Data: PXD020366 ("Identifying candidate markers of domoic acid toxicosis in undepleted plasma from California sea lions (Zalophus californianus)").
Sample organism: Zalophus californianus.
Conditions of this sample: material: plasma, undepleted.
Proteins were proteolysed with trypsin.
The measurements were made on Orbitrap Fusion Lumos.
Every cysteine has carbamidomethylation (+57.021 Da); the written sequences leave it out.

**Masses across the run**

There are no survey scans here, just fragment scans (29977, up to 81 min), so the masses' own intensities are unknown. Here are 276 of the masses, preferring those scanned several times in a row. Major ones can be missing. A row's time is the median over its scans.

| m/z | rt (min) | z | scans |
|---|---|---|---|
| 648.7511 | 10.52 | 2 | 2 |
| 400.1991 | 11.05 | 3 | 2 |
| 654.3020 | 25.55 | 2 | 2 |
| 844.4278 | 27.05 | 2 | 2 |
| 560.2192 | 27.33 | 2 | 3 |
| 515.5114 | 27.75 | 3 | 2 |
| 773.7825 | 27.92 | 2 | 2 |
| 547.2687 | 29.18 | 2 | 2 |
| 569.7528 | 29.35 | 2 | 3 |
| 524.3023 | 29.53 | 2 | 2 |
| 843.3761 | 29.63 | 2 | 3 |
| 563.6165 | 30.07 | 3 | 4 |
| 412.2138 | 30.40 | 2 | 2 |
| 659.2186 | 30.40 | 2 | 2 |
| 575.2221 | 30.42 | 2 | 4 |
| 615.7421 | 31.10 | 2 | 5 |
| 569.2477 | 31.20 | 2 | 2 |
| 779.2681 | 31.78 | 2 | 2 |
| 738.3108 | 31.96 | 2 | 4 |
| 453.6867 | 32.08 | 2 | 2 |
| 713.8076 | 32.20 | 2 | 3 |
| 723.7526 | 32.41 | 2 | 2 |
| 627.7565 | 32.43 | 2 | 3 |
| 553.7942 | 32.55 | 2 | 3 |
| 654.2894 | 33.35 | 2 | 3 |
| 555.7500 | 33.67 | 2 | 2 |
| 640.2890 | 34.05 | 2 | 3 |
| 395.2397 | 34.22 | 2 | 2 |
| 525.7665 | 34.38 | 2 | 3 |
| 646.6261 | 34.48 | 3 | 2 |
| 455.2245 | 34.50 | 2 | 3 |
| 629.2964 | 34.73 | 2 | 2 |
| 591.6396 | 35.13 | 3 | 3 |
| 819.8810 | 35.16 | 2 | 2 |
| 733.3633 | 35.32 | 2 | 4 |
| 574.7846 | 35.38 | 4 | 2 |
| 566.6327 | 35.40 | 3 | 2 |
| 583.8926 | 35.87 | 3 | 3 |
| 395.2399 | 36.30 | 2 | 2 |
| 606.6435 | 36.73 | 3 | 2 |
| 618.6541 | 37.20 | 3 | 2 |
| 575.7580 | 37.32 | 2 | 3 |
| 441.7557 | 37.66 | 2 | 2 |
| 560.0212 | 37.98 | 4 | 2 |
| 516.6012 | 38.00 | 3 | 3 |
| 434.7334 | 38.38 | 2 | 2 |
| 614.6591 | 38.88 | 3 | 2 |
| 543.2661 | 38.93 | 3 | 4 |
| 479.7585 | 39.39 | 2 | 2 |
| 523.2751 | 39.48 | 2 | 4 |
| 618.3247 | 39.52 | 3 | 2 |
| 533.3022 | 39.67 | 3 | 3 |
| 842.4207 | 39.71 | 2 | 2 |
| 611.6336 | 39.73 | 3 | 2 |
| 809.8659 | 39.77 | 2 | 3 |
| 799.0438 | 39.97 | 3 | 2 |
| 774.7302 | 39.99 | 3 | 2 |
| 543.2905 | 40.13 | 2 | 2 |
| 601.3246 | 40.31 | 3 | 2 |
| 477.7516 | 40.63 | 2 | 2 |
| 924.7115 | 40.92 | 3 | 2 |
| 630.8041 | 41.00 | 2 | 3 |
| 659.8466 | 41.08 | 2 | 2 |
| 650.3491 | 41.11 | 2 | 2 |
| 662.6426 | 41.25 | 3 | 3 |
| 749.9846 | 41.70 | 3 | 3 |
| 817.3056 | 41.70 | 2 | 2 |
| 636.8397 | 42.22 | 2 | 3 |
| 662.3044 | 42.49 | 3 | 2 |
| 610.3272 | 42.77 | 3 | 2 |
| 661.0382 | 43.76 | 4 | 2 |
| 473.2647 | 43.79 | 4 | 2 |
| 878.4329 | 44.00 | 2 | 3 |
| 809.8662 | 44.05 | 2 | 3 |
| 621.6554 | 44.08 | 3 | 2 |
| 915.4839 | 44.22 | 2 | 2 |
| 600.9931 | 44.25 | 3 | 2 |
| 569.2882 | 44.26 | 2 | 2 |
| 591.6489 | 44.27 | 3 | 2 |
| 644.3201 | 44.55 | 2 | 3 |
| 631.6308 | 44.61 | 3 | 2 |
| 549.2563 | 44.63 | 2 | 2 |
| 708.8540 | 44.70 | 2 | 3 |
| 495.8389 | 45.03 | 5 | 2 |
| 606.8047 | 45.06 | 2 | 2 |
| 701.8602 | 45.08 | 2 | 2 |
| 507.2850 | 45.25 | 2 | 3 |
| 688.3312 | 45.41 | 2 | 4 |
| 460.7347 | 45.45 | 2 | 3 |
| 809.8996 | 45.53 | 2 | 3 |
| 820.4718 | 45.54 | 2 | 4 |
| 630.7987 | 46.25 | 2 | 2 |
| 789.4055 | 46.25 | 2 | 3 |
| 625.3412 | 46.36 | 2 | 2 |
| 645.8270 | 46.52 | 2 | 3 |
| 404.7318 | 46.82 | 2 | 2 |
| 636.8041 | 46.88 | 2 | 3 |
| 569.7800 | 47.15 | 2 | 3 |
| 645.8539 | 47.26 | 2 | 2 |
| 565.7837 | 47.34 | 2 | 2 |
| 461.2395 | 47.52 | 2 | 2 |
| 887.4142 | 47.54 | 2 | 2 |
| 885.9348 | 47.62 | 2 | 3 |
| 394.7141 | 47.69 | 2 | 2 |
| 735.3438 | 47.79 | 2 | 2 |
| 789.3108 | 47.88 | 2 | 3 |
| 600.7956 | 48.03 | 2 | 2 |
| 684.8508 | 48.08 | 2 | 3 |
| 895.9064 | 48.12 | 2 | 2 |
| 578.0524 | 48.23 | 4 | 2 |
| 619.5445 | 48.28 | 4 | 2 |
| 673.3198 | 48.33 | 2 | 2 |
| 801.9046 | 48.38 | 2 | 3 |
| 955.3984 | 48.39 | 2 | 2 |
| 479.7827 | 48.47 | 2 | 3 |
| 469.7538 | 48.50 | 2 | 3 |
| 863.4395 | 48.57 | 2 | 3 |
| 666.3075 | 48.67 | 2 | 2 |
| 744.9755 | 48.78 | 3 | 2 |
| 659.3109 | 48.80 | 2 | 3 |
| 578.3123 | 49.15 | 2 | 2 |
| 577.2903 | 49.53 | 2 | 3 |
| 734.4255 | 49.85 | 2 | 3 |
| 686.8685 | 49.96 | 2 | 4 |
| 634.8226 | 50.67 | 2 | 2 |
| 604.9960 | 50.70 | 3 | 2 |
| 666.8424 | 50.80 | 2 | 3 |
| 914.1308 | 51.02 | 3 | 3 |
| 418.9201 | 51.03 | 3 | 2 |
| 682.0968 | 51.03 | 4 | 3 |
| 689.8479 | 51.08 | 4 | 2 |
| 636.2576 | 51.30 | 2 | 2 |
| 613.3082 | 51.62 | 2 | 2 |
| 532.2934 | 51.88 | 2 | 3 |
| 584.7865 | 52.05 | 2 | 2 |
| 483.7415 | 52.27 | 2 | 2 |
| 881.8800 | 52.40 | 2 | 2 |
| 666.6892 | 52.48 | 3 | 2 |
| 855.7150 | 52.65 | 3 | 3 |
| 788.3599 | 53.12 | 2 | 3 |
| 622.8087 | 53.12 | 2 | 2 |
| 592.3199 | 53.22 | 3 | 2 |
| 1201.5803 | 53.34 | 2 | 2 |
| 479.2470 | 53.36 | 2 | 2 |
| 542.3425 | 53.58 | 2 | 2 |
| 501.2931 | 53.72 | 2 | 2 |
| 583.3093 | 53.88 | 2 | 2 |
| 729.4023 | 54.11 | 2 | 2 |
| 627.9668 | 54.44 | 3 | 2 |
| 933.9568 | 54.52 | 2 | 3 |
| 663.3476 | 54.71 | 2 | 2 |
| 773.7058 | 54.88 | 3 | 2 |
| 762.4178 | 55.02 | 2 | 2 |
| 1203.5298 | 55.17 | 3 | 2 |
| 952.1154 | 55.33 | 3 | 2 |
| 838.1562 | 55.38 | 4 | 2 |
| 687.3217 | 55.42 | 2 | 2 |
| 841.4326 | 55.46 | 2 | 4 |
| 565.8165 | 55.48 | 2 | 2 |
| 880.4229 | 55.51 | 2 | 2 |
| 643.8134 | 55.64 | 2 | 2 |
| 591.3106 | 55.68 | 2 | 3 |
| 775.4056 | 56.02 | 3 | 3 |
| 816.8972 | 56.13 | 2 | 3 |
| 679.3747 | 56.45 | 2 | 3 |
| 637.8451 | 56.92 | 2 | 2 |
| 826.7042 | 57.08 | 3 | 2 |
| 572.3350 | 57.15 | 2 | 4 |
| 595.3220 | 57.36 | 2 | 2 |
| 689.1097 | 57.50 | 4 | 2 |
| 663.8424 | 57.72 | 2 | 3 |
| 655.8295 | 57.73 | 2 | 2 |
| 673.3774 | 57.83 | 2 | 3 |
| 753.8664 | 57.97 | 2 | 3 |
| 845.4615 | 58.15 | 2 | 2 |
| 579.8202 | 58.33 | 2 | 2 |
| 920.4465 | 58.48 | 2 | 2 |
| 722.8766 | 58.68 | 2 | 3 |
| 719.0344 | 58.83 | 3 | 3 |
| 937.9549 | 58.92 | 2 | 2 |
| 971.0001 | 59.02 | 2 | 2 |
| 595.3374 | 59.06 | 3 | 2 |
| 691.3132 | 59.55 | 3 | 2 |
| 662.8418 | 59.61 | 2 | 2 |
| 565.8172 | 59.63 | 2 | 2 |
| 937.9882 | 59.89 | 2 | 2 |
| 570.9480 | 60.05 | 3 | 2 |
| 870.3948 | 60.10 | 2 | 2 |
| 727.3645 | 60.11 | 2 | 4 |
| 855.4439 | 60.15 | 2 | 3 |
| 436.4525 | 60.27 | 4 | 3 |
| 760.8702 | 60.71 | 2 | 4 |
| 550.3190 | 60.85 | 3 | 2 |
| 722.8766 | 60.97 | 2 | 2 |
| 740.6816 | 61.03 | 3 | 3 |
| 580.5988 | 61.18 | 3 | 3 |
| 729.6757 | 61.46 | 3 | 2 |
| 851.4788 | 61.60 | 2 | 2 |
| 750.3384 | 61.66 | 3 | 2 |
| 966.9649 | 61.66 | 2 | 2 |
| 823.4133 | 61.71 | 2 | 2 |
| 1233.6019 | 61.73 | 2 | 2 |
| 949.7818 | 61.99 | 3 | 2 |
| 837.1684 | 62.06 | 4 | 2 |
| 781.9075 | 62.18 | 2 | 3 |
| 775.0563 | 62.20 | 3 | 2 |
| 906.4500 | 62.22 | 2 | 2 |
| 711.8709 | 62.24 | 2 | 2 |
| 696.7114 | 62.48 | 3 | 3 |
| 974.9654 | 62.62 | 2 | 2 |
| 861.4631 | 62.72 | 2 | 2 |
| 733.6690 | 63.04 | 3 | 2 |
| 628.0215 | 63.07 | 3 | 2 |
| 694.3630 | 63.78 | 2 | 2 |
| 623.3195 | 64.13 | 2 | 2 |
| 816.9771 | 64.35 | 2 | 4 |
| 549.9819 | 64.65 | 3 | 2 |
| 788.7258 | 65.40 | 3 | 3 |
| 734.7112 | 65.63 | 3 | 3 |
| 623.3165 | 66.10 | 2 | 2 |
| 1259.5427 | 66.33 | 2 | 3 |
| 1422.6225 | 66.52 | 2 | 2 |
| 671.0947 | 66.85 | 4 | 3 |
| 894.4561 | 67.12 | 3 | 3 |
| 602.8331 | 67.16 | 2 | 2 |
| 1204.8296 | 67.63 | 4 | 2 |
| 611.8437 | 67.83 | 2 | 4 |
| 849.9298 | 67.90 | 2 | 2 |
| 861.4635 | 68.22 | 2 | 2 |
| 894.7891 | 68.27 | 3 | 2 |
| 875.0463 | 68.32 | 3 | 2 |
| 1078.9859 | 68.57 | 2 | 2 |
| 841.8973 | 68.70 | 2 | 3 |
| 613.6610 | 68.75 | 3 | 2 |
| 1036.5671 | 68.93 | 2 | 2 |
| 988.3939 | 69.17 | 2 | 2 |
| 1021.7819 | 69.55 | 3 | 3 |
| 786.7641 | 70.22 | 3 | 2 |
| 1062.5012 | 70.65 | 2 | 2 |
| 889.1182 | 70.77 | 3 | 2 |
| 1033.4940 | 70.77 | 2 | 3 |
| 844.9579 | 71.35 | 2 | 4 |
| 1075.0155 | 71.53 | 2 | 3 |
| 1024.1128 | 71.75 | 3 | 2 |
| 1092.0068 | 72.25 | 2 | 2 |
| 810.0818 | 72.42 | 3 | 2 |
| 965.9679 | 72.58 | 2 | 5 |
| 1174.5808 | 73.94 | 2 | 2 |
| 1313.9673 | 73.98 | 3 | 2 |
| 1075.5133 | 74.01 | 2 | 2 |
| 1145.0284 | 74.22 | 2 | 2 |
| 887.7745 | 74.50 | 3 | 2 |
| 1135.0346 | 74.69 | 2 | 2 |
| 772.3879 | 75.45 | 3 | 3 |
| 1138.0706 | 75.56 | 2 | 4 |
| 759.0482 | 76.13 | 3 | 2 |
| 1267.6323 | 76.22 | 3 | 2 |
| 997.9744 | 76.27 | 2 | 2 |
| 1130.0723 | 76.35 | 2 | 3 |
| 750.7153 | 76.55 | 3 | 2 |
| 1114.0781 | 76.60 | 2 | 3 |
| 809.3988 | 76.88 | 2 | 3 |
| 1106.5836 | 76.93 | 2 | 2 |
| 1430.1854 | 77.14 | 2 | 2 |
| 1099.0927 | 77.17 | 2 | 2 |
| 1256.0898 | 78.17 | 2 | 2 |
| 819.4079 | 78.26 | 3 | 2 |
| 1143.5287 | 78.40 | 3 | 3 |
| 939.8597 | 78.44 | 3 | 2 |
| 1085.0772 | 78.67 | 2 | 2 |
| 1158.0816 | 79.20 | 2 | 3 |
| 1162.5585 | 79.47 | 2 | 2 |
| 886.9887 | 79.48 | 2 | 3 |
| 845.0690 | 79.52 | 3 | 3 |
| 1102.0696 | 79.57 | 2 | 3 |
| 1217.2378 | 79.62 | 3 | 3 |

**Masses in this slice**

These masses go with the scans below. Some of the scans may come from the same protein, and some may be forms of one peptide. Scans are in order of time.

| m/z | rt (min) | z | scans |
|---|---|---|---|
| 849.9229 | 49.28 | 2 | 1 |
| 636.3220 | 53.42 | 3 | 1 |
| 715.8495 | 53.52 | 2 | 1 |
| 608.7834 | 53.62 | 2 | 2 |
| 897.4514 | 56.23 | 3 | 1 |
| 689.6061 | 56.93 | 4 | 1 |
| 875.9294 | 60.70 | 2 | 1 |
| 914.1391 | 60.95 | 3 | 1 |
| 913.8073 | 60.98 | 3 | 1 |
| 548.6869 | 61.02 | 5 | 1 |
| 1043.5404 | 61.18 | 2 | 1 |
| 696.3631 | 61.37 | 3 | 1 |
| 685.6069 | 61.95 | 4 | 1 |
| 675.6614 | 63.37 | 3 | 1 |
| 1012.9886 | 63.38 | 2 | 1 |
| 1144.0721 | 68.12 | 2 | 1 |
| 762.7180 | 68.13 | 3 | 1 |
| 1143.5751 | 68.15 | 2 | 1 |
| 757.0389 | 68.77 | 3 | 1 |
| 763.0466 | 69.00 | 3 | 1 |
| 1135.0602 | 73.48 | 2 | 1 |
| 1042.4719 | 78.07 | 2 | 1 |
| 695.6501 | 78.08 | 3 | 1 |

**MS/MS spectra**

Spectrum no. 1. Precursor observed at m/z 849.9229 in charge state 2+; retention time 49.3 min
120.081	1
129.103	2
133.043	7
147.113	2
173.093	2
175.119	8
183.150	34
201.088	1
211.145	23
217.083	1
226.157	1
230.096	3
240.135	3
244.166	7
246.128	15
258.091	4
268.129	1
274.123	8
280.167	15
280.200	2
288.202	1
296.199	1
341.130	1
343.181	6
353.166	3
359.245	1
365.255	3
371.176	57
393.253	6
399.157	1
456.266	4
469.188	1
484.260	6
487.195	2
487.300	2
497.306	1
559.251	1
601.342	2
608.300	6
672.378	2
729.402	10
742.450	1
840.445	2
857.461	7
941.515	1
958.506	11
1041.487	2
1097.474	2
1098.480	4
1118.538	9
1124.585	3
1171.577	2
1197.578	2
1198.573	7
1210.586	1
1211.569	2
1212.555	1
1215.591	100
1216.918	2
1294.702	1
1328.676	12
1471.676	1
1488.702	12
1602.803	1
Match: PICLPCTQGANQALR (very high)
Ions assigned: 133.043: immonium C(cam); 175.119: y1; 183.150: a2; 211.145: b2; 230.096: int(PC-CO); 246.128: int(IC-CO); 258.091: int(PC); 274.123: int(IC); 288.202: y2; 343.181: a3; 353.166: b3-H2O; 359.245: y3; 371.176: b3; 456.266: a4; 484.260: b4; 487.195: int(PCTQ); 487.300: y4; 601.342: y5; 608.300: y11²⁺; 672.378: y6; 729.402: y7; 857.461: y8; 958.506: y9; 1118.538: y10; 1197.578: y11-H2O; 1198.573: y11-NH3; 1212.555: b11; 1215.591: y11; 1328.676: y12; 1471.676: y13-NH3; 1488.702: y13

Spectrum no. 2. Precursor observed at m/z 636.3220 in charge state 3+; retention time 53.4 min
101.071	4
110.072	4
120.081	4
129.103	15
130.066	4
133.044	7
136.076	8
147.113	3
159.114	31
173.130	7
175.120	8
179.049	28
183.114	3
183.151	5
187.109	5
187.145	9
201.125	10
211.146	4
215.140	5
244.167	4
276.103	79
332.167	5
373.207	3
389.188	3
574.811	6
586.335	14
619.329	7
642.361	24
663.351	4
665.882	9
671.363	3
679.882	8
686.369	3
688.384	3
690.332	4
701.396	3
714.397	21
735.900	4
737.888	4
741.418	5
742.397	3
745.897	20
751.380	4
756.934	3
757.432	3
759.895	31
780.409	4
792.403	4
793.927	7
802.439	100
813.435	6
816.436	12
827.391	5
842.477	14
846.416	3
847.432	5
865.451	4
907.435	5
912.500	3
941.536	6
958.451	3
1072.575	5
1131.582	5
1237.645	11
Match: RLTYEETVRPICLPC (very high)
Ions assigned: 133.044: immonium C(cam); 136.076: immonium Y; 179.049: y1; 276.103: y2; 389.188: y3; 574.811: b9²⁺; 663.351: b5; 671.363: b11-NH3²⁺; 679.882: b11²⁺; 751.380: b12-NH3²⁺; 759.895: b12²⁺; 816.436: b13²⁺; 1131.582: b9-NH3

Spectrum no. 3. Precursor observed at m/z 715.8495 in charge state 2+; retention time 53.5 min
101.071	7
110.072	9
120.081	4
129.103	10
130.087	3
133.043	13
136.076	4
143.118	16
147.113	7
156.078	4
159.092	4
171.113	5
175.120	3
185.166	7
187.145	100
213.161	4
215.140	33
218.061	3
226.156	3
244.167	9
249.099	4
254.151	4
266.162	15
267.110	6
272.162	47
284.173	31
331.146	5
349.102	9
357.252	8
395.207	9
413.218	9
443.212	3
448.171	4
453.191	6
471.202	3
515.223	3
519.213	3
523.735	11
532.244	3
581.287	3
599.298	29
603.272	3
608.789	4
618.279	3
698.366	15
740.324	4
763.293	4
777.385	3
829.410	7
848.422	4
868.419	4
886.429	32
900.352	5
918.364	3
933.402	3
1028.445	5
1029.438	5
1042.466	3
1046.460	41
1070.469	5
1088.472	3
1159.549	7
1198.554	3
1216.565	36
Match: TLGLCGMVWEHK (very high)
Ions assigned: 110.072: immonium H; 129.103: y1-H2O; 130.087: y1-NH3; 133.043: immonium C(cam); 143.118: int(LG-CO); 147.113: y1; 159.092: immonium W; 171.113: int(LG); 187.145: a2; 215.140: b2; 218.061: int(CG); 244.167: a3; 249.099: int(EH-H2O); 254.151: b3-H2O; 266.162: y2-H2O; 267.110: int(EH); 272.162: b3; 284.173: y2; 331.146: int(GLC); 349.102: int(CGM); 395.207: y3-H2O; 413.218: y3; 448.171: int(CGMV); 453.191: int(WEH); 515.223: y8-NH3²⁺; 523.735: y8²⁺; 581.287: y4-H2O; 599.298: y4; 608.789: y10²⁺; 698.366: y5; 829.410: y6; 868.419: y7-H2O; 886.429: y7; 1028.445: y8-H2O; 1029.438: y8-NH3; 1046.460: y8; 1159.549: y9; 1198.554: y10-H2O; 1216.565: y10

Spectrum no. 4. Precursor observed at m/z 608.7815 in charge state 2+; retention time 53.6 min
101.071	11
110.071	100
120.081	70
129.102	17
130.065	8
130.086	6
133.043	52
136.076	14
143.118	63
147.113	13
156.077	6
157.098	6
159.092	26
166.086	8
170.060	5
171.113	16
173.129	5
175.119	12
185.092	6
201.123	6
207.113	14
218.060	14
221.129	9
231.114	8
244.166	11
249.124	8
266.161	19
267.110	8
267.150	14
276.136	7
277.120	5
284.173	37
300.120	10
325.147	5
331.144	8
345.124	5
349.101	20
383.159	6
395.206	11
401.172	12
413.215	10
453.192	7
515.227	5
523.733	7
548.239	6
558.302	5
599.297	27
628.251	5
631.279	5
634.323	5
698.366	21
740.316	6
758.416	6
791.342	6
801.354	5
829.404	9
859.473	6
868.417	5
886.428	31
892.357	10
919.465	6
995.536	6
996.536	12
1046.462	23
Against scan 3, this peptide measures about 214.14 Da lighter. The peaks in common include that scan's y2, y3, y4, y5, y6, y7, y8 and y8²⁺.
Match: GLCGMVWEHK (very high)
Ions assigned: 110.071: immonium H; 129.102: y1-H2O; 130.086: y1-NH3; 133.043: immonium C(cam); 143.118: a2; 147.113: y1; 159.092: immonium W; 171.113: b2; 218.060: int(CG); 266.161: y2-H2O; 267.110: int(EH); 284.173: y2; 331.144: b3; 349.101: int(CGM); 395.206: y3-H2O; 413.215: y3; 453.192: int(WEH); 523.733: y8²⁺; 599.297: y4; 698.366: y5; 829.404: y6; 868.417: y7-H2O; 886.428: y7; 1046.462: y8

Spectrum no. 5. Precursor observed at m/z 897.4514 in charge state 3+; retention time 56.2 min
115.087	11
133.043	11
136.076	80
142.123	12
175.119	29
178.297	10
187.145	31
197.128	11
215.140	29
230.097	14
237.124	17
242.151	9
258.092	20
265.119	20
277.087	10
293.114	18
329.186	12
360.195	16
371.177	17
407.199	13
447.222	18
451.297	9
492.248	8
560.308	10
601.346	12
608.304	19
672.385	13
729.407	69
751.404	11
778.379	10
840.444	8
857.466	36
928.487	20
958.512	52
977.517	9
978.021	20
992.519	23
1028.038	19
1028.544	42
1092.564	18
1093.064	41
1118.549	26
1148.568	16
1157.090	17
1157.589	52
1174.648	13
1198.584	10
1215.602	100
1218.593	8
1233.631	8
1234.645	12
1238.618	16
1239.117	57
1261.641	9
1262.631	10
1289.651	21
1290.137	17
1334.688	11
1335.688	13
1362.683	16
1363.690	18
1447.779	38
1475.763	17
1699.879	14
Compared with scan 1, the neutral mass is about 991.50 Da heavier. Shared peaks include scan 1's y5, y6, y7, y8, y9, y10, y11 and y11²⁺. Moved by the same mass: scan 1's b3 to 1362.683 (b11 here), b4 to 1475.763 (b12 here).
Match: LTYEETVRPICLPCTQGANQALR (very high)
Ions assigned: 133.043: immonium C(cam); 136.076: immonium Y; 175.119: y1; 187.145: a2; 197.128: b2-H2O; 215.140: b2; 230.097: int(PC-CO); 237.124: int(TY-CO); 258.092: int(PC); 265.119: int(TY); 293.114: int(YE); 360.195: b3-H2O; 371.177: int(PIC); 601.346: y5; 608.304: y11²⁺; 672.385: y6; 729.407: y7; 840.444: y8-NH3; 857.466: y8; 958.512: y9; 977.517: y17²⁺; 978.021: y17²⁺ 13C; 992.519: b8; 1028.038: y18²⁺; 1028.544: y18²⁺ 13C; 1092.564: y19²⁺; 1093.064: y19²⁺ 13C; 1118.549: y10; 1148.568: y20-NH3²⁺; 1157.090: y20²⁺; 1198.584: y11-NH3; 1215.602: y11; 1238.618: y21²⁺; 1334.688: a11; 1335.688: a11 13C; 1362.683: b11; 1363.690: b11 13C; 1447.779: a12; 1475.763: b12

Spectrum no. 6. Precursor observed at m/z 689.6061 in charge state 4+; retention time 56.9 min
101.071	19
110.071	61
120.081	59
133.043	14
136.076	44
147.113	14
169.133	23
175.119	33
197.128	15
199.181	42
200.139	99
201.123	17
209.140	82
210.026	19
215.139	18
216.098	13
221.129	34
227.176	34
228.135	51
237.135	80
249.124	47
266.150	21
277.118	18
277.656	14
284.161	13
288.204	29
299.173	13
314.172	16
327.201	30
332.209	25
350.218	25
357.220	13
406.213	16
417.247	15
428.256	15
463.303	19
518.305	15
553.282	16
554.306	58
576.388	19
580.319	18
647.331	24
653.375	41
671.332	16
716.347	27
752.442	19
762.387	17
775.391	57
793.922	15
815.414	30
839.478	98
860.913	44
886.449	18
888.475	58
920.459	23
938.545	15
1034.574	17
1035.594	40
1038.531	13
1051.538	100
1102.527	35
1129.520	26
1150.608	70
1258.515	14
Match: HVIILMTDGLHNM[Oxidation]GGDPVSVVHEIR (low) or HVIILM[Oxidation]TDGLHNMGGDPVSVVHEIR (low)
Localization is not certain.
Ions assigned under the best match: 110.071: immonium H; 175.119: y1; 209.140: a2; 237.135: b2; 266.150: int(PVS-H2O); 277.656: y4²⁺; 284.161: int(PVS); 288.204: y2; 332.209: b3-H2O; 350.218: b3; 417.247: y3; 463.303: b4; 518.305: y9²⁺; 554.306: y4; 576.388: b5; 653.375: y5; 752.442: y6; 839.478: y7; 860.913: b16²⁺; 938.545: y8; 1035.594: y9

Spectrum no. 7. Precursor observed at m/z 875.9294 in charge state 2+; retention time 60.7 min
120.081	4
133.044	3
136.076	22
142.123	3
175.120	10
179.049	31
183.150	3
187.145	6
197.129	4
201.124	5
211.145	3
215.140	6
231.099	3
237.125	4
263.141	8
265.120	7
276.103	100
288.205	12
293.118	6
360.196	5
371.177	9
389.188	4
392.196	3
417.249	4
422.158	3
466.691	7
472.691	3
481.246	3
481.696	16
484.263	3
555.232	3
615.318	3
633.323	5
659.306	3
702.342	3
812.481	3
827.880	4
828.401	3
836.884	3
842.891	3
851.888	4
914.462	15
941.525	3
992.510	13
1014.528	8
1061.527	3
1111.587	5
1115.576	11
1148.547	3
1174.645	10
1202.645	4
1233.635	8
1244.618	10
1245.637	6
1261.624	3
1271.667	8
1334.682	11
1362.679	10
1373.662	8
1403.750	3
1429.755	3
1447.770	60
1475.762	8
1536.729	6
Against scan 2, this peptide measures about 156.10 Da lighter. The peaks in common include scan 2's y1, y2 and y3.
Match: LTYEETVRPICLPC (very high)
Ions assigned: 133.044: immonium C(cam); 136.076: immonium Y; 179.049: y1; 183.150: int(PI-CO); 187.145: a2; 197.129: b2-H2O; 201.124: int(TV); 211.145: int(PI); 215.140: b2; 231.099: int(ET); 237.125: int(TY-CO); 265.120: int(TY); 276.103: y2; 360.196: b3-H2O; 371.177: y3-H2O; 389.188: y3; 422.158: int(YEE); 484.263: int(PICL); 992.510: b8; 1014.528: y8; 1115.576: y9; 1174.645: a10; 1202.645: b10; 1244.618: y10; 1334.682: a11; 1362.679: b11; 1373.662: y11; 1447.770: a12; 1475.762: b12; 1536.729: y12

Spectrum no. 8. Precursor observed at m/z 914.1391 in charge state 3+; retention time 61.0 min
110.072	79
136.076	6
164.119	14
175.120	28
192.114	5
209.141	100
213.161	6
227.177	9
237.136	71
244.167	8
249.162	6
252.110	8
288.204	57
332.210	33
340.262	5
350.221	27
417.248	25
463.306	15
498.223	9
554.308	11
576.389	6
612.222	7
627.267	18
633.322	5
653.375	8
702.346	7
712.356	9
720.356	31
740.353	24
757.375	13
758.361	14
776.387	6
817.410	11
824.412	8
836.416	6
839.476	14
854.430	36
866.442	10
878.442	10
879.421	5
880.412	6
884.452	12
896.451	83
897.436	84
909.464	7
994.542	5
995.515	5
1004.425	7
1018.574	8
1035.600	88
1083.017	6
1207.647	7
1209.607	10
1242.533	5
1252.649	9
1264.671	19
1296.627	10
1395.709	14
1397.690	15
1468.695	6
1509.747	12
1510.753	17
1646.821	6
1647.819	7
Match: HVIILMTDGLHN[Deamidated]MGGDPVSVVHEIR (high)
Ions assigned: 110.072: immonium H; 175.120: y1; 209.141: a2; 213.161: int(VI); 227.177: int(II); 237.136: b2; 288.204: y2; 332.210: b3-H2O; 340.262: int(IIL); 350.221: b3; 417.248: y3; 463.306: b4; 554.308: y4; 576.389: b5; 653.375: y5; 824.412: y15²⁺; 839.476: y7; 909.464: y17²⁺; 1018.574: y9-NH3; 1035.600: y9; 1083.017: y20²⁺; 1207.647: y11; 1252.649: y23²⁺; 1264.671: y12; 1395.709: y13; 1510.753: y14

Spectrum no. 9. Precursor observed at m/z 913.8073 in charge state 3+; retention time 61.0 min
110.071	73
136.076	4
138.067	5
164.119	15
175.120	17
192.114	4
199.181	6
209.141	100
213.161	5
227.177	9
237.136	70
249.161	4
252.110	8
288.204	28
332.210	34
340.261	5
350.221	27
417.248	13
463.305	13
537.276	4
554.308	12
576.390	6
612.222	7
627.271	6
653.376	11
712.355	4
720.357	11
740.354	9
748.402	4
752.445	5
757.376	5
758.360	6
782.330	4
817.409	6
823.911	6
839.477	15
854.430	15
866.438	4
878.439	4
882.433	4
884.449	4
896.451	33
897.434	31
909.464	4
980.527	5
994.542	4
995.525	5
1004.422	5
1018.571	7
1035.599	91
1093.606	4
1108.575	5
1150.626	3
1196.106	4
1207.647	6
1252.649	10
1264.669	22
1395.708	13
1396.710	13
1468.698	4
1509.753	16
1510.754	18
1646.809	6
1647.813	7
Relative to scan 8, this peptide measures about 1.00 Da lighter. Shared peaks include that scan's y3, y4, y5, y7, y9, y11, y12 and y13. Moved by the same mass, divided by the ion's charge: scan 8's y14 to 1509.753, y15²⁺ to 823.911.
Match: HVIILMTDGLHNMGGDPVSVVHEIR (very high)
Ions assigned: 110.071: immonium H; 175.120: y1; 199.181: int(II-CO); 209.141: a2; 213.161: int(VI); 227.177: int(II); 237.136: b2; 252.110: int(HN); 288.204: y2; 332.210: b3-H2O; 340.261: int(IIL); 350.221: b3; 417.248: y3; 463.305: b4; 537.276: y4-NH3; 554.308: y4; 576.390: b5; 653.376: y5; 752.445: y6; 823.911: y15²⁺; 839.477: y7; 980.527: b9; 1018.571: y9-NH3; 1035.599: y9; 1093.606: b10; 1150.626: y10; 1207.647: y11; 1264.669: y12; 1395.708: y13; 1396.710: y13 13C; 1509.753: y14; 1510.754: y14 13C; 1646.809: y15; 1647.813: y15 13C

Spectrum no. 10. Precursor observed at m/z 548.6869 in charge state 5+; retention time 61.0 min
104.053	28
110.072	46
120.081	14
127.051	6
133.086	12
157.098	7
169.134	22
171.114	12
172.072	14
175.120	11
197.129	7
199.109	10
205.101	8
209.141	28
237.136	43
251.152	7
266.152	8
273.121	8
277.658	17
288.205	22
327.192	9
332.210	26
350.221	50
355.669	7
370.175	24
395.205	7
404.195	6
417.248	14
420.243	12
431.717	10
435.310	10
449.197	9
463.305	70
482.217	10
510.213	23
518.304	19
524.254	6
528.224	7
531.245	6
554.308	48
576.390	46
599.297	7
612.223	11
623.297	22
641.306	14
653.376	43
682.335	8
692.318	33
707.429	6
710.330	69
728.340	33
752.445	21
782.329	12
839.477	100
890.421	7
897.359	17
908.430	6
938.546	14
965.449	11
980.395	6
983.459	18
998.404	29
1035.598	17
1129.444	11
Same neutral mass as scan 9, at another charge and at about the same time. Shared peaks include that scan's y1, y2, y3, y4, y5, y6, y7 and y9.
Match: HVIILMTDGLHNMGGDPVSVVHEIR (very high)
Ions assigned: 104.053: immonium M; 110.072: immonium H; 169.134: int(PV-CO); 171.114: int(GL); 175.120: y1; 197.129: int(PV); 209.141: a2; 237.136: b2; 251.152: int(LH); 277.658: y4²⁺; 288.205: y2; 327.192: y5²⁺; 332.210: b3-H2O; 350.221: b3; 417.248: y3; 420.243: y7²⁺; 435.310: a4; 463.305: b4; 518.304: y9²⁺; 554.308: y4; 576.390: b5; 653.376: y5; 707.429: b6; 752.445: y6; 839.477: y7; 938.546: y8; 1035.598: y9

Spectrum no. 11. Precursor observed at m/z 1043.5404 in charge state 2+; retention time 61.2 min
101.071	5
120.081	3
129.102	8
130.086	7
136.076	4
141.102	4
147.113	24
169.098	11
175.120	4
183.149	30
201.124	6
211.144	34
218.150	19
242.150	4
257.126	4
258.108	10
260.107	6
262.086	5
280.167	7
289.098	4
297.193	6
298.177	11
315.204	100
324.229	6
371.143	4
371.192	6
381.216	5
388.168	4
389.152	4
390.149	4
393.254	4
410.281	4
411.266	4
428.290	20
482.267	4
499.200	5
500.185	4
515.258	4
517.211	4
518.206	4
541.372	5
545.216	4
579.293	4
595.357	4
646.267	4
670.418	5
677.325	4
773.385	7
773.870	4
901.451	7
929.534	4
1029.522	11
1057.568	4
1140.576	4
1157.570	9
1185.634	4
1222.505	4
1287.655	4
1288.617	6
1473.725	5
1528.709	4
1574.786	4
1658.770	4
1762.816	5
Match: LPLSTTCQQQMQELLPAK (high)
Ions assigned: 101.071: immonium Q; 129.102: y1-H2O; 130.086: y1-NH3; 141.102: int(PA-CO); 147.113: y1; 169.098: int(PA); 183.149: a2; 201.124: y2-NH3; 211.144: b2; 218.150: y2; 257.126: int(QQ); 258.108: int(QE); 260.107: int(QM); 262.086: int(TC); 289.098: int(CQ); 297.193: y3-H2O; 298.177: y3-NH3; 315.204: y3; 324.229: b3; 371.143: int(MQE-H2O); 371.192: int(QEL); 388.168: int(QQM); 389.152: int(MQE); 390.149: int(TCQ); 393.254: b4-H2O; 410.281: y4-H2O; 411.266: b4; 428.290: y4; 517.211: int(QMQE); 518.206: int(TCQQ); 541.372: y5; 545.216: int(CQQQ); 595.357: b6-H2O; 670.418: y6; 773.385: b7; 901.451: b8; 1029.522: b9; 1057.568: y9; 1157.570: b10; 1185.634: y10; 1288.617: b11; 1473.725: y12; 1574.786: y13; 1658.770: b14

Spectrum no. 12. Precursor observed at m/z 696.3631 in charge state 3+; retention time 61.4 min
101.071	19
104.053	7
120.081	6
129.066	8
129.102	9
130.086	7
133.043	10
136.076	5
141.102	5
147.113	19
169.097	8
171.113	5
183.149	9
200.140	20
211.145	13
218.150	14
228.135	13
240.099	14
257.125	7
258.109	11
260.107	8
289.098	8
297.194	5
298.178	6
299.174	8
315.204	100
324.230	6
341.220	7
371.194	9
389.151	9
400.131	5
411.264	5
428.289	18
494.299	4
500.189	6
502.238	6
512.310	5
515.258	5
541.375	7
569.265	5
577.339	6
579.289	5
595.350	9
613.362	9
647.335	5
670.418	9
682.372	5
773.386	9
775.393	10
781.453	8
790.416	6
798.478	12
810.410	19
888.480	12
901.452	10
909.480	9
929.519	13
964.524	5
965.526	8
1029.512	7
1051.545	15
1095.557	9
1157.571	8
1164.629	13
Match: LPLSTTCQQQMQELLPAK with an M+1 precursor (very high)
Ions assigned: 101.071: immonium Q; 104.053: immonium M; 129.102: y1-H2O; 130.086: y1-NH3; 133.043: immonium C(cam); 141.102: int(PA-CO); 147.113: y1; 169.097: int(PA); 183.149: a2; 200.140: y2-H2O; 211.145: b2; 218.150: y2; 240.099: int(QE-H2O); 257.125: int(QQ); 258.109: int(QE); 260.107: int(QM); 289.098: int(CQ); 297.194: y3-H2O; 298.178: y3-NH3; 315.204: y3; 324.230: b3; 371.194: int(QEL); 389.151: int(MQE); 411.264: b4; 428.289: y4; 494.299: b5-H2O; 502.238: int(MQEL); 512.310: b5; 541.375: y5; 595.350: b6-H2O; 613.362: b6; 670.418: y6; 773.386: b7; 781.453: y7-NH3; 798.478: y7; 901.452: b8; 929.519: y8; 1029.512: b9; 1157.571: b10

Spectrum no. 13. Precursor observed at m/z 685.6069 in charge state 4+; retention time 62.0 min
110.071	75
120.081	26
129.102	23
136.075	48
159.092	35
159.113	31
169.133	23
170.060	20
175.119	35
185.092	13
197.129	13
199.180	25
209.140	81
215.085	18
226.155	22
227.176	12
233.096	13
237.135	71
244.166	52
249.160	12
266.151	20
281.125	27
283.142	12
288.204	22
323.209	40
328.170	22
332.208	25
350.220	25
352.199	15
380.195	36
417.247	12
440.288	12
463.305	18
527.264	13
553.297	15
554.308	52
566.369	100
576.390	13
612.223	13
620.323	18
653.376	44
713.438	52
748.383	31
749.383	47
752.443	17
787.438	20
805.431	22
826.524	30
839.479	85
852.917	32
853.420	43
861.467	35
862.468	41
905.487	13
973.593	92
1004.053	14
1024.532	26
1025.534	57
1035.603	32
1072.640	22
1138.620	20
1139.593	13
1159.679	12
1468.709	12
Same neutral mass as scan 10, at another charge. Recurring here: that scan's y1, y2, y3, y4, y5, y6, y7 and y9.
Match: HVIILMTDGLHNMGGDPVSVVHEIR (very high)
Ions assigned: 110.071: immonium H; 175.119: y1; 209.140: a2; 237.135: b2; 288.204: y2; 332.208: b3-H2O; 350.220: b3; 380.195: int(HEI); 417.247: y3; 463.305: b4; 554.308: y4; 576.390: b5; 653.376: y5; 752.443: y6; 839.479: y7; 852.917: b16²⁺; 853.420: b16²⁺ 13C; 905.487: b8-H2O; 1035.603: y9

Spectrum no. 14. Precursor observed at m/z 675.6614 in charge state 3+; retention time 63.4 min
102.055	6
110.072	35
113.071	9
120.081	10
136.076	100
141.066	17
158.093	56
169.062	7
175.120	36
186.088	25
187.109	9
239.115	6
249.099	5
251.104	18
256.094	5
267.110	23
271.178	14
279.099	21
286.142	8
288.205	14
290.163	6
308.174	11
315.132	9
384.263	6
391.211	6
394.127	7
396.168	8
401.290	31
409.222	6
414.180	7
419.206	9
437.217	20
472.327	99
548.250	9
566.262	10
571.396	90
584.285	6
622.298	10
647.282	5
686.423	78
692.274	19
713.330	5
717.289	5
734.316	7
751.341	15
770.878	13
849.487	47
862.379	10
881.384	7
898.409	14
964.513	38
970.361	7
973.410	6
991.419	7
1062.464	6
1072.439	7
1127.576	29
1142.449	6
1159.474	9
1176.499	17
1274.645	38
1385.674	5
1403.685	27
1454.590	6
Match: NAEGIHEFYDYDVALIR (very high)
Ions assigned: 102.055: immonium E; 110.072: immonium H; 120.081: immonium F; 136.076: immonium Y; 158.093: a2; 169.062: b2-NH3; 175.120: y1; 186.088: b2; 239.115: int(HE-CO); 249.099: int(HE-H2O); 251.104: int(YD-CO); 267.110: int(HE); 271.178: y2-NH3; 279.099: int(YD); 286.142: int(DVA); 288.205: y2; 308.174: int(GIH); 315.132: b3; 384.263: y3-NH3; 394.127: int(DYD); 396.168: int(HEF-H2O); 401.290: y3; 414.180: int(HEF); 437.217: int(EGIH); 472.327: y4; 571.396: y5; 622.298: b6; 686.423: y6; 734.316: b7-NH3; 751.341: b7; 770.878: y12²⁺; 849.487: y7; 881.384: b8-NH3; 898.409: b8; 964.513: y8; 1127.576: y9; 1159.474: b10-NH3; 1176.499: b10; 1274.645: y10; 1385.674: y11-H2O; 1403.685: y11; 1454.590: b12

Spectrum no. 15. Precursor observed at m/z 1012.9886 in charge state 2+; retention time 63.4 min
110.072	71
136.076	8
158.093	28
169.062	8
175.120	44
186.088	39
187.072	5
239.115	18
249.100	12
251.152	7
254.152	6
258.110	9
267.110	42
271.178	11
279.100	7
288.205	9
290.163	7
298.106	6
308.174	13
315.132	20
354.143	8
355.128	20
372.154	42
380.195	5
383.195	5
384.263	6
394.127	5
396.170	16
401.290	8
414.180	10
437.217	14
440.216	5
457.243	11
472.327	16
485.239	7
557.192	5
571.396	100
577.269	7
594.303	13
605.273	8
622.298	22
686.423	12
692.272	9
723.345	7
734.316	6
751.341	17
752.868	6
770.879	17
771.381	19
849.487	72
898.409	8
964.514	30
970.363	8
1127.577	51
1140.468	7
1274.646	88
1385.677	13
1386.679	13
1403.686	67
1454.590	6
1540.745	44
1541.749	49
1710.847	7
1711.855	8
The same neutral mass as scan 14, in a different charge state and at about the same time. The peaks in common include scan 14's y5, y6, y7, y8, y9, y10, y11 and y12²⁺.
Match: NAEGIHEFYDYDVALIR (very high)
Ions assigned: 110.072: immonium H; 136.076: immonium Y; 158.093: a2; 169.062: b2-NH3; 175.120: y1; 186.088: b2; 187.072: int(EG); 239.115: int(HE-CO); 249.100: int(HE-H2O); 251.152: int(IH); 258.110: int(AEG); 267.110: int(HE); 271.178: y2-NH3; 279.100: int(YD); 288.205: y2; 298.106: b3-NH3; 308.174: int(GIH); 315.132: b3; 354.143: b4-H2O; 355.128: b4-NH3; 372.154: b4; 380.195: int(IHE); 384.263: y3-NH3; 394.127: int(DYD); 396.170: int(HEF-H2O); 401.290: y3; 414.180: int(HEF); 437.217: int(EGIH); 457.243: a5; 472.327: y4; 485.239: b5; 557.192: int(YDYD); 571.396: y5; 594.303: a6; 605.273: b6-NH3; 622.298: b6; 686.423: y6; 723.345: a7; 734.316: b7-NH3; 751.341: b7; 770.879: y12²⁺; 771.381: y12²⁺ 13C; 849.487: y7; 898.409: b8; 964.514: y8; 1127.577: y9; 1274.646: y10; 1385.677: y11-H2O; 1386.679: y11-H2O 13C; 1403.686: y11; 1454.590: b12; 1540.745: y12; 1541.749: y12 13C; 1710.847: y14; 1711.855: y14 13C

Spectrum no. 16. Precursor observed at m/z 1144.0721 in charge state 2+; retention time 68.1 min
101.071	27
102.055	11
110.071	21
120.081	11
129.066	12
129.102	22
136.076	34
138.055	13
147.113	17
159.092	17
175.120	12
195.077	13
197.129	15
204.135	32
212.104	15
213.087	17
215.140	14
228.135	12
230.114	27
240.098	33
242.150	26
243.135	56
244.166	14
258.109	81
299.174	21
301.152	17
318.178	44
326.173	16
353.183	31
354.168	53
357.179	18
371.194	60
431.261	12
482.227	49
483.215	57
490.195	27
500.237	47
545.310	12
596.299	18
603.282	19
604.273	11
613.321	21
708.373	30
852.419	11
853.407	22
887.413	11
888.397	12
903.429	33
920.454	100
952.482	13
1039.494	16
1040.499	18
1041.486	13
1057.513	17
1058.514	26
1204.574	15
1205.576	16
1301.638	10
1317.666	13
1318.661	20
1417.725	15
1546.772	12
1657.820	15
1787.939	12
Match: QELEIQEVLFHPDYNINGK with an M+1 precursor (very high)
Ions assigned: 101.071: a1; 102.055: immonium E; 110.071: immonium H; 120.081: immonium F; 129.102: y1-H2O; 136.076: immonium Y; 147.113: y1; 204.135: y2; 213.087: int(PD); 215.140: int(EL-CO); 228.135: int(NI); 230.114: a2; 240.098: b2-H2O; 242.150: int(IQ); 243.135: int(EL); 258.109: b2; 301.152: y3-NH3; 318.178: y3; 353.183: b3-H2O; 354.168: b3-NH3; 357.179: int(QEV); 371.194: b3; 431.261: y4; 482.227: b4-H2O; 483.215: b4-NH3; 490.195: int(PDYN); 500.237: b4; 545.310: y5; 596.299: b5-NH3; 603.282: int(PDYNI); 613.321: b5; 708.373: y6; 852.419: b7-H2O; 853.407: b7-NH3; 903.429: y8-NH3; 920.454: y8; 1039.494: y9-H2O; 1040.499: y9-H2O 13C; 1057.513: y9; 1058.514: y9 13C; 1204.574: y10; 1205.576: y10 13C; 1317.666: y11; 1318.661: y11 13C

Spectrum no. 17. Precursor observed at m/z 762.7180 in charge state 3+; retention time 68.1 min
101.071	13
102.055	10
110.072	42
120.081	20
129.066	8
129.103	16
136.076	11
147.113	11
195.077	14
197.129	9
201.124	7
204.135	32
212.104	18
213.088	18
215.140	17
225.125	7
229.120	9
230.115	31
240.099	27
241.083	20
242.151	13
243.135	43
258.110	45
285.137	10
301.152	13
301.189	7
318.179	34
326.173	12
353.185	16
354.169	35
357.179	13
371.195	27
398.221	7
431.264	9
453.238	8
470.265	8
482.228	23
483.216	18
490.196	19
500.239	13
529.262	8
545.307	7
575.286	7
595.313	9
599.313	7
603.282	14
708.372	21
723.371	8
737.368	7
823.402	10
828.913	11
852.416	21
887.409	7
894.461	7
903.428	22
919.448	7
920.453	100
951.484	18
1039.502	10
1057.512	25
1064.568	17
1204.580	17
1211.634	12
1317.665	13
Match: QELEIQEVLFHPDYNINGK (very high)
Ions assigned: 101.071: a1; 102.055: immonium E; 110.072: immonium H; 120.081: immonium F; 129.103: y1-H2O; 136.076: immonium Y; 147.113: y1; 201.124: int(EV-CO); 204.135: y2; 213.088: int(PD); 215.140: int(EL-CO); 225.125: int(EL-H2O); 229.120: int(EV); 230.115: a2; 240.099: b2-H2O; 241.083: b2-NH3; 242.151: int(IQ); 243.135: int(EL); 258.110: b2; 285.137: int(FH); 301.152: y3-NH3; 318.179: y3; 353.185: b3-H2O; 354.169: b3-NH3; 357.179: int(QEV); 371.195: b3; 398.221: int(LFH); 431.264: y4; 470.265: int(IQEV); 482.228: b4-H2O; 483.216: b4-NH3; 490.196: int(PDYN); 500.239: b4; 529.262: y9²⁺; 545.307: y5; 595.313: b5-H2O; 603.282: int(PDYNI); 708.372: y6; 723.371: b6-H2O; 823.402: y7; 828.913: y14-NH3²⁺; 852.416: b7-H2O; 903.428: y8-NH3; 919.448: b15-H2O²⁺; 920.453: y8; 951.484: b8-H2O; 1039.502: y9-H2O; 1057.512: y9; 1064.568: b9-H2O; 1204.580: y10; 1211.634: b10-H2O; 1317.665: y11

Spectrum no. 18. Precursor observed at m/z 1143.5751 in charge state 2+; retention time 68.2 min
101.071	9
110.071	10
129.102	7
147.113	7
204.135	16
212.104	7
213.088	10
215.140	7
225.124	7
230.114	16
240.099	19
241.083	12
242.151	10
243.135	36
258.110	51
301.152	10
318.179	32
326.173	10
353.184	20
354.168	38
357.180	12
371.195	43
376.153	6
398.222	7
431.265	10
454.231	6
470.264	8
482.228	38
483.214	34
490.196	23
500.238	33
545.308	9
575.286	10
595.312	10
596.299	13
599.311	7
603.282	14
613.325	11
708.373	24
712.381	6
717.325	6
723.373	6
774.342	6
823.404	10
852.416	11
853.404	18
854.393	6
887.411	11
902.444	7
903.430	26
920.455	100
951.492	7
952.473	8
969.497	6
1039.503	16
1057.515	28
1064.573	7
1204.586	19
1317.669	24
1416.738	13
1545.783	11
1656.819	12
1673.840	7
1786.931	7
Same neutral mass as scan 17, at another charge and at about the same time. The peaks in common include scan 17's y4, y5, y6, y7, y8, y9, y10 and y11.
Match: QELEIQEVLFHPDYNINGK (very high)
Ions assigned: 101.071: a1; 110.071: immonium H; 129.102: y1-H2O; 147.113: y1; 204.135: y2; 213.088: int(PD); 215.140: int(EL-CO); 225.124: int(EL-H2O); 230.114: a2; 240.099: b2-H2O; 241.083: b2-NH3; 242.151: int(IQ); 243.135: int(EL); 258.110: b2; 301.152: y3-NH3; 318.179: y3; 353.184: b3-H2O; 354.168: b3-NH3; 357.180: int(QEV); 371.195: b3; 376.153: int(PDY); 398.222: int(LFH); 431.265: y4; 470.264: int(IQEV); 482.228: b4-H2O; 483.214: b4-NH3; 490.196: int(PDYN); 500.238: b4; 545.308: y5; 595.312: b5-H2O; 596.299: b5-NH3; 603.282: int(PDYNI); 613.325: b5; 708.373: y6; 717.325: int(PDYNIN); 723.373: b6-H2O; 823.404: y7; 852.416: b7-H2O; 853.404: b7-NH3; 902.444: y8-H2O; 903.430: y8-NH3; 920.455: y8; 951.492: b8-H2O; 952.473: b8-NH3; 969.497: b8; 1039.503: y9-H2O; 1057.515: y9; 1064.573: b9-H2O; 1204.586: y10; 1317.669: y11; 1416.738: y12; 1545.783: y13; 1656.819: y14-NH3; 1673.840: y14; 1786.931: y15

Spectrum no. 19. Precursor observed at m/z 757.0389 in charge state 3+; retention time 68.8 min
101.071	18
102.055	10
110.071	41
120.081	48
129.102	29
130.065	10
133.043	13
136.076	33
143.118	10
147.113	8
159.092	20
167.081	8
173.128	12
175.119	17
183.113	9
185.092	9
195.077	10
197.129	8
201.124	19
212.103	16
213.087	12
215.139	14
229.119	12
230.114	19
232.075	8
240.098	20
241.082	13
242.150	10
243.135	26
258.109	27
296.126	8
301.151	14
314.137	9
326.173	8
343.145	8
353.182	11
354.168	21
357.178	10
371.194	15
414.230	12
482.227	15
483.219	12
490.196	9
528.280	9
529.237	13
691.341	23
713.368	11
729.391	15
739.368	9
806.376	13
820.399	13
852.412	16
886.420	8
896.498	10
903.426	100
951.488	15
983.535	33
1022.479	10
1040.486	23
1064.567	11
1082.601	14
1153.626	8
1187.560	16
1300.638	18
Against scan 17, this peptide measures about 17.04 Da lighter. Recurring here: scan 17's b2, b3 and y1. Moved by the same mass: scan 17's y4 to 414.230, y5 to 528.280, y6 to 691.341, y7 to 806.376, y8 to 903.426.
Match: QELEIQEVLFHPDYNIN[Ammonia-loss]GK (moderate)
Ions assigned: 101.071: a1; 102.055: immonium E; 110.071: immonium H; 120.081: immonium F; 129.102: y1-H2O; 136.076: immonium Y; 147.113: y1; 185.092: int(PD-CO); 201.124: int(EV-CO); 213.087: int(PD); 215.139: int(EL-CO); 229.119: int(EV); 230.114: a2; 240.098: b2-H2O; 241.082: b2-NH3; 242.150: int(IQ); 243.135: int(EL); 258.109: b2; 301.151: y3; 353.182: b3-H2O; 354.168: b3-NH3; 357.178: int(QEV); 371.194: b3; 414.230: y4; 482.227: b4-H2O; 490.196: int(PDYN); 528.280: y5; 691.341: y6; 806.376: y7; 820.399: y14-NH3²⁺; 852.412: b7-H2O; 903.426: y8; 951.488: b8-H2O; 1022.479: y9-H2O; 1040.486: y9; 1064.567: b9-H2O; 1187.560: y10; 1300.638: y11

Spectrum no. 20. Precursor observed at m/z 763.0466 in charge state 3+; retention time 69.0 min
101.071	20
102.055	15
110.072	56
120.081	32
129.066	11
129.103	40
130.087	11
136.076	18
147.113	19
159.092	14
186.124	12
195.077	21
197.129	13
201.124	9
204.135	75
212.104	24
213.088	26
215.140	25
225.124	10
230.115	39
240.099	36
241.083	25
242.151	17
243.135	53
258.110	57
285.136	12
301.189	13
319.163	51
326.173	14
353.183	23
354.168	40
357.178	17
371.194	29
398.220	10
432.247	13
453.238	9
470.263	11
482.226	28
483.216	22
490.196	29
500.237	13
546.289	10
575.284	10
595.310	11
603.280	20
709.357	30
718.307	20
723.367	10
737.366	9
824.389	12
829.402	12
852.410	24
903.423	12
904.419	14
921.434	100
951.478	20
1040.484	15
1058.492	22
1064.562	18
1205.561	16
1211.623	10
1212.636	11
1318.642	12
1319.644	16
Against scan 18, this peptide measures about 0.98 Da heavier. Shared peaks include scan 18's b2, b3, b4, y1 and y2. Shifted by that mass: scan 18's y3 to 319.163, y4 to 432.247, y5 to 546.289, y6 to 709.357, y7 to 824.389.
Match: QELEIQEVLFHPDYNIN[Deamidated]GK (very high)
Ions assigned: 101.071: a1; 102.055: immonium E; 110.072: immonium H; 120.081: immonium F; 129.103: y1-H2O; 130.087: y1-NH3; 136.076: immonium Y; 147.113: y1; 186.124: y2-H2O; 204.135: y2; 213.088: int(PD); 215.140: int(EL-CO); 225.124: int(EL-H2O); 230.115: a2; 240.099: b2-H2O; 241.083: b2-NH3; 242.151: int(IQ); 243.135: int(EL); 258.110: b2; 285.136: int(FH); 319.163: y3; 353.183: b3-H2O; 354.168: b3-NH3; 357.178: int(QEV); 371.194: b3; 398.220: int(LFH); 432.247: y4; 470.263: int(IQEV); 482.226: b4-H2O; 490.196: int(PDYN); 500.237: b4; 546.289: y5; 595.310: b5-H2O; 603.280: y10²⁺; 709.357: y6; 718.307: int(PDYNIN[Deamidated]); 723.367: b6-H2O; 824.389: y7; 829.402: y14-NH3²⁺; 852.410: b7-H2O; 903.423: y8-H2O; 921.434: y8; 951.478: b8-H2O; 1040.484: y9-H2O; 1058.492: y9; 1064.562: b9-H2O; 1205.561: y10; 1318.642: y11; 1319.644: y11 13C

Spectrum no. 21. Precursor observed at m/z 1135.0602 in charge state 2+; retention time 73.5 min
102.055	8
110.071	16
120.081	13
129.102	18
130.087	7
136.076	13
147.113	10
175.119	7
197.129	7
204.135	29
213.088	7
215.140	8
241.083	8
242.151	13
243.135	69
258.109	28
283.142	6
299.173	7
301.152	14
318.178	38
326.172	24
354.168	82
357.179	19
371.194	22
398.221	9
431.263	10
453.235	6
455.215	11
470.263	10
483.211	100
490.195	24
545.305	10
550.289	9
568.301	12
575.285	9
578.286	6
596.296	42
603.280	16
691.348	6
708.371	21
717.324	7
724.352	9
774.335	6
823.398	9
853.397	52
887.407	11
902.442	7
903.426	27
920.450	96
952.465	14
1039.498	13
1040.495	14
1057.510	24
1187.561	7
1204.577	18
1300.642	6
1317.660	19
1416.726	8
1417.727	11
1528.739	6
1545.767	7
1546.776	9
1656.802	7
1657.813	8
Compared with scan 17, this peptide measures about 17.03 Da lighter. Shared peaks include that scan's y4, y5, y6, y7, y8, y9, y10 and y11. Moved by the same mass: scan 17's b2 to 241.083, b3 to 354.168, b4 to 483.211.
Match: [Gln->pyro-Glu]-QELEIQEVLFHPDYNINGK (very high)
Ions assigned: 102.055: immonium E; 110.071: immonium H; 120.081: immonium F; 129.102: y1-H2O; 130.087: y1-NH3; 136.076: immonium Y; 147.113: y1; 204.135: y2; 213.088: a2; 215.140: int(EL-CO); 241.083: b2; 242.151: int(IQ); 243.135: int(EL); 258.109: int(QE); 301.152: y3-NH3; 318.178: y3; 326.172: a3; 354.168: b3; 357.179: int(QEV); 371.194: int(EIQ); 398.221: int(LFH); 431.263: y4; 455.215: a4; 470.263: int(IQEV); 483.211: b4; 490.195: int(PDYN); 545.305: y5; 568.301: a5; 578.286: b5-H2O; 596.296: b5; 603.280: int(PDYNI); 691.348: y6-NH3; 708.371: y6; 717.324: int(PDYNIN); 724.352: b6; 823.398: y7; 853.397: b7; 902.442: y8-H2O; 903.426: y8-NH3; 920.450: y8; 952.465: b8; 1039.498: y9-H2O; 1040.495: y9-H2O 13C; 1057.510: y9; 1187.561: y10-NH3; 1204.577: y10; 1300.642: y11-NH3; 1317.660: y11; 1416.726: y12; 1417.727: y12 13C; 1528.739: y13-NH3; 1545.767: y13; 1546.776: y13 13C; 1656.802: y14-NH3; 1657.813: y14-NH3 13C

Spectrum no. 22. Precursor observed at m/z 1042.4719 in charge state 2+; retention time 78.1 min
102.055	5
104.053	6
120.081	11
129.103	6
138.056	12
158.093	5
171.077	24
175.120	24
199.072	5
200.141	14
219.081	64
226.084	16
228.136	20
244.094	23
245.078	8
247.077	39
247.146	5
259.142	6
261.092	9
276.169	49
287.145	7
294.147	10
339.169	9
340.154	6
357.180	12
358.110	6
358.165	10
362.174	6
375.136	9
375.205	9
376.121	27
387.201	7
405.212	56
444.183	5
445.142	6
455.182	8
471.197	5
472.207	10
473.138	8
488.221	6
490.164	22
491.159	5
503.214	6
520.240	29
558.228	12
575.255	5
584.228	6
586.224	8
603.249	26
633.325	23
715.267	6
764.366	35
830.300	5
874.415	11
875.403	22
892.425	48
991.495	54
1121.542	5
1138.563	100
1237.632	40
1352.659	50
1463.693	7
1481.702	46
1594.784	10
Match: DMENLEDVFVQMLDETR (very high)
Ions assigned: 102.055: immonium E; 104.053: immonium M; 120.081: immonium F; 158.093: y1-NH3; 175.120: y1; 200.141: int(NL-CO); 219.081: a2; 226.084: int(EN-H2O); 228.136: int(NL); 244.094: int(EN); 245.078: int(ED); 247.077: b2; 247.146: int(VF); 259.142: y2-NH3; 261.092: int(ME); 276.169: y2; 339.169: int(ENL-H2O); 340.154: int(LED-H2O); 357.180: int(ENL); 358.110: b3-H2O; 358.165: int(LED); 362.174: int(DVF); 375.136: int(MEN); 375.205: int(FVQ); 376.121: b3; 387.201: y3-H2O; 405.212: y3; 472.207: int(NLED); 473.138: b4-NH3; 488.221: int(MENL); 490.164: b4; 503.214: y4-NH3; 520.240: y4; 575.255: a5; 586.224: b5-NH3; 603.249: b5; 633.325: y5; 715.267: b6-NH3; 764.366: y6; 830.300: b7-NH3; 874.415: y7-H2O; 875.403: y7-NH3; 892.425: y7; 991.495: y8; 1121.542: y9-NH3; 1138.563: y9; 1237.632: y10; 1352.659: y11; 1463.693: y12-H2O; 1481.702: y12; 1594.784: y13

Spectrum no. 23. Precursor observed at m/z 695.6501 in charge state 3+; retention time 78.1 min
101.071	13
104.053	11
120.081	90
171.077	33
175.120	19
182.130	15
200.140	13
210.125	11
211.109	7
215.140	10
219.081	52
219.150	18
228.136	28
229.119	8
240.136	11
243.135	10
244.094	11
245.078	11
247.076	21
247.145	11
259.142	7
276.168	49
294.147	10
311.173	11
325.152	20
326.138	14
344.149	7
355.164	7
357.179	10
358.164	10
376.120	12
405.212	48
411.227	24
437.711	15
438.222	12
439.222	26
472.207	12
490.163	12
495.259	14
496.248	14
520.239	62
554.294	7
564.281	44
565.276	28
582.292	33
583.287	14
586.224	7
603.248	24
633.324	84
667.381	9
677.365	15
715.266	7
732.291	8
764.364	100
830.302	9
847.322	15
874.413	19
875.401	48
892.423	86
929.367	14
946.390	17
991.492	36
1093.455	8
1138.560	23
Match: DMENLEDVFVQMLDETR with an M+1 precursor (very high)
Ions assigned: 101.071: immonium Q; 104.053: immonium M; 120.081: immonium F; 175.120: y1; 200.140: int(NL-CO); 215.140: int(LE-CO); 219.081: a2; 219.150: int(VF-CO); 228.136: int(NL); 229.119: int(LD); 243.135: int(LE); 244.094: int(EN); 245.078: int(ED); 247.076: b2; 247.145: int(VF); 259.142: y2-NH3; 276.168: y2; 326.138: int(EDV-H2O); 344.149: int(EDV); 357.179: int(ENL); 358.164: int(LED); 376.120: b3; 405.212: y3; 437.711: y7-H2O²⁺; 472.207: int(NLED); 490.163: b4; 496.248: y8²⁺; 520.239: y4; 586.224: b5-NH3; 603.248: b5; 633.324: y5; 715.266: b6-NH3; 732.291: b6; 764.364: y6; 847.322: b7; 874.413: y7-H2O; 875.401: y7-NH3; 892.423: y7; 929.367: b8-NH3; 946.390: b8; 991.492: y8; 1093.455: b9; 1138.560: y9

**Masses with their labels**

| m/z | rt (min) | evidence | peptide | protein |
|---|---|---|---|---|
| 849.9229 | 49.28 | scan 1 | PICLPCTQGANQALR | CFB |
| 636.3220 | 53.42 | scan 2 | RLTYEETVRPICLPC | CFB |
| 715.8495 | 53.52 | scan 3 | TLGLCGMVWEHK | CFB |
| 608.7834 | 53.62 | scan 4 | GLCGMVWEHK | CFB |
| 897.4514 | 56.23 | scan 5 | LTYEETVRPICLPCTQGANQALR | CFB |
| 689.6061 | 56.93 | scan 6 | HVIILMTDGLHNM[Oxidation]GGDPVSVVHEIR (site uncertain) | CFB |
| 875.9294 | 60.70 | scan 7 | LTYEETVRPICLPC | CFB |
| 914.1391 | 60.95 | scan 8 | HVIILMTDGLHN[Deamidated]MGGDPVSVVHEIR | CFB |
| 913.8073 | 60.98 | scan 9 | HVIILMTDGLHNMGGDPVSVVHEIR | CFB |
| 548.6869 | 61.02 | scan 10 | HVIILMTDGLHNMGGDPVSVVHEIR | CFB |
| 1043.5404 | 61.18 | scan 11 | LPLSTTCQQQMQELLPAK | CFB |
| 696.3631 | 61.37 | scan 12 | LPLSTTCQQQMQELLPAK with an M+1 precursor | CFB |
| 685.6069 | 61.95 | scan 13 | HVIILMTDGLHNMGGDPVSVVHEIR | CFB |
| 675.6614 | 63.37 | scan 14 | NAEGIHEFYDYDVALIR | CFB |
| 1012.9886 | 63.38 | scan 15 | NAEGIHEFYDYDVALIR | CFB |
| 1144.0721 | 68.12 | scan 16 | QELEIQEVLFHPDYNINGK with an M+1 precursor | CFB |
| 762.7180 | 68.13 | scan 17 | QELEIQEVLFHPDYNINGK | CFB |
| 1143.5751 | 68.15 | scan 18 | QELEIQEVLFHPDYNINGK | CFB |
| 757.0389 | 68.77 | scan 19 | QELEIQEVLFHPDYNIN[Ammonia-loss]GK (uncertain) | CFB, if the peptide is right |
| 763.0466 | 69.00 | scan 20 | QELEIQEVLFHPDYNIN[Deamidated]GK | CFB |
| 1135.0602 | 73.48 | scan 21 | [Gln->pyro-Glu]-QELEIQEVLFHPDYNINGK | CFB |
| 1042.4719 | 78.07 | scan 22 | DMENLEDVFVQMLDETR | CFB |
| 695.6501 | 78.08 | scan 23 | DMENLEDVFVQMLDETR with an M+1 precursor | CFB |

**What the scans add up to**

- Scans 1, 2, 3, 4, 5, 6, 7, 8, 9, 10, 11, 12, 13, 14, 15, 16, 17, 18, 20, 21, 22 and 23: 11 peptides of Complement factor B (CFB, A0A6J2DV32). These scans cover residues 382-406, 457-485, 546-581 and 585-626 of its 768 residues. Scan 19 may belong here too.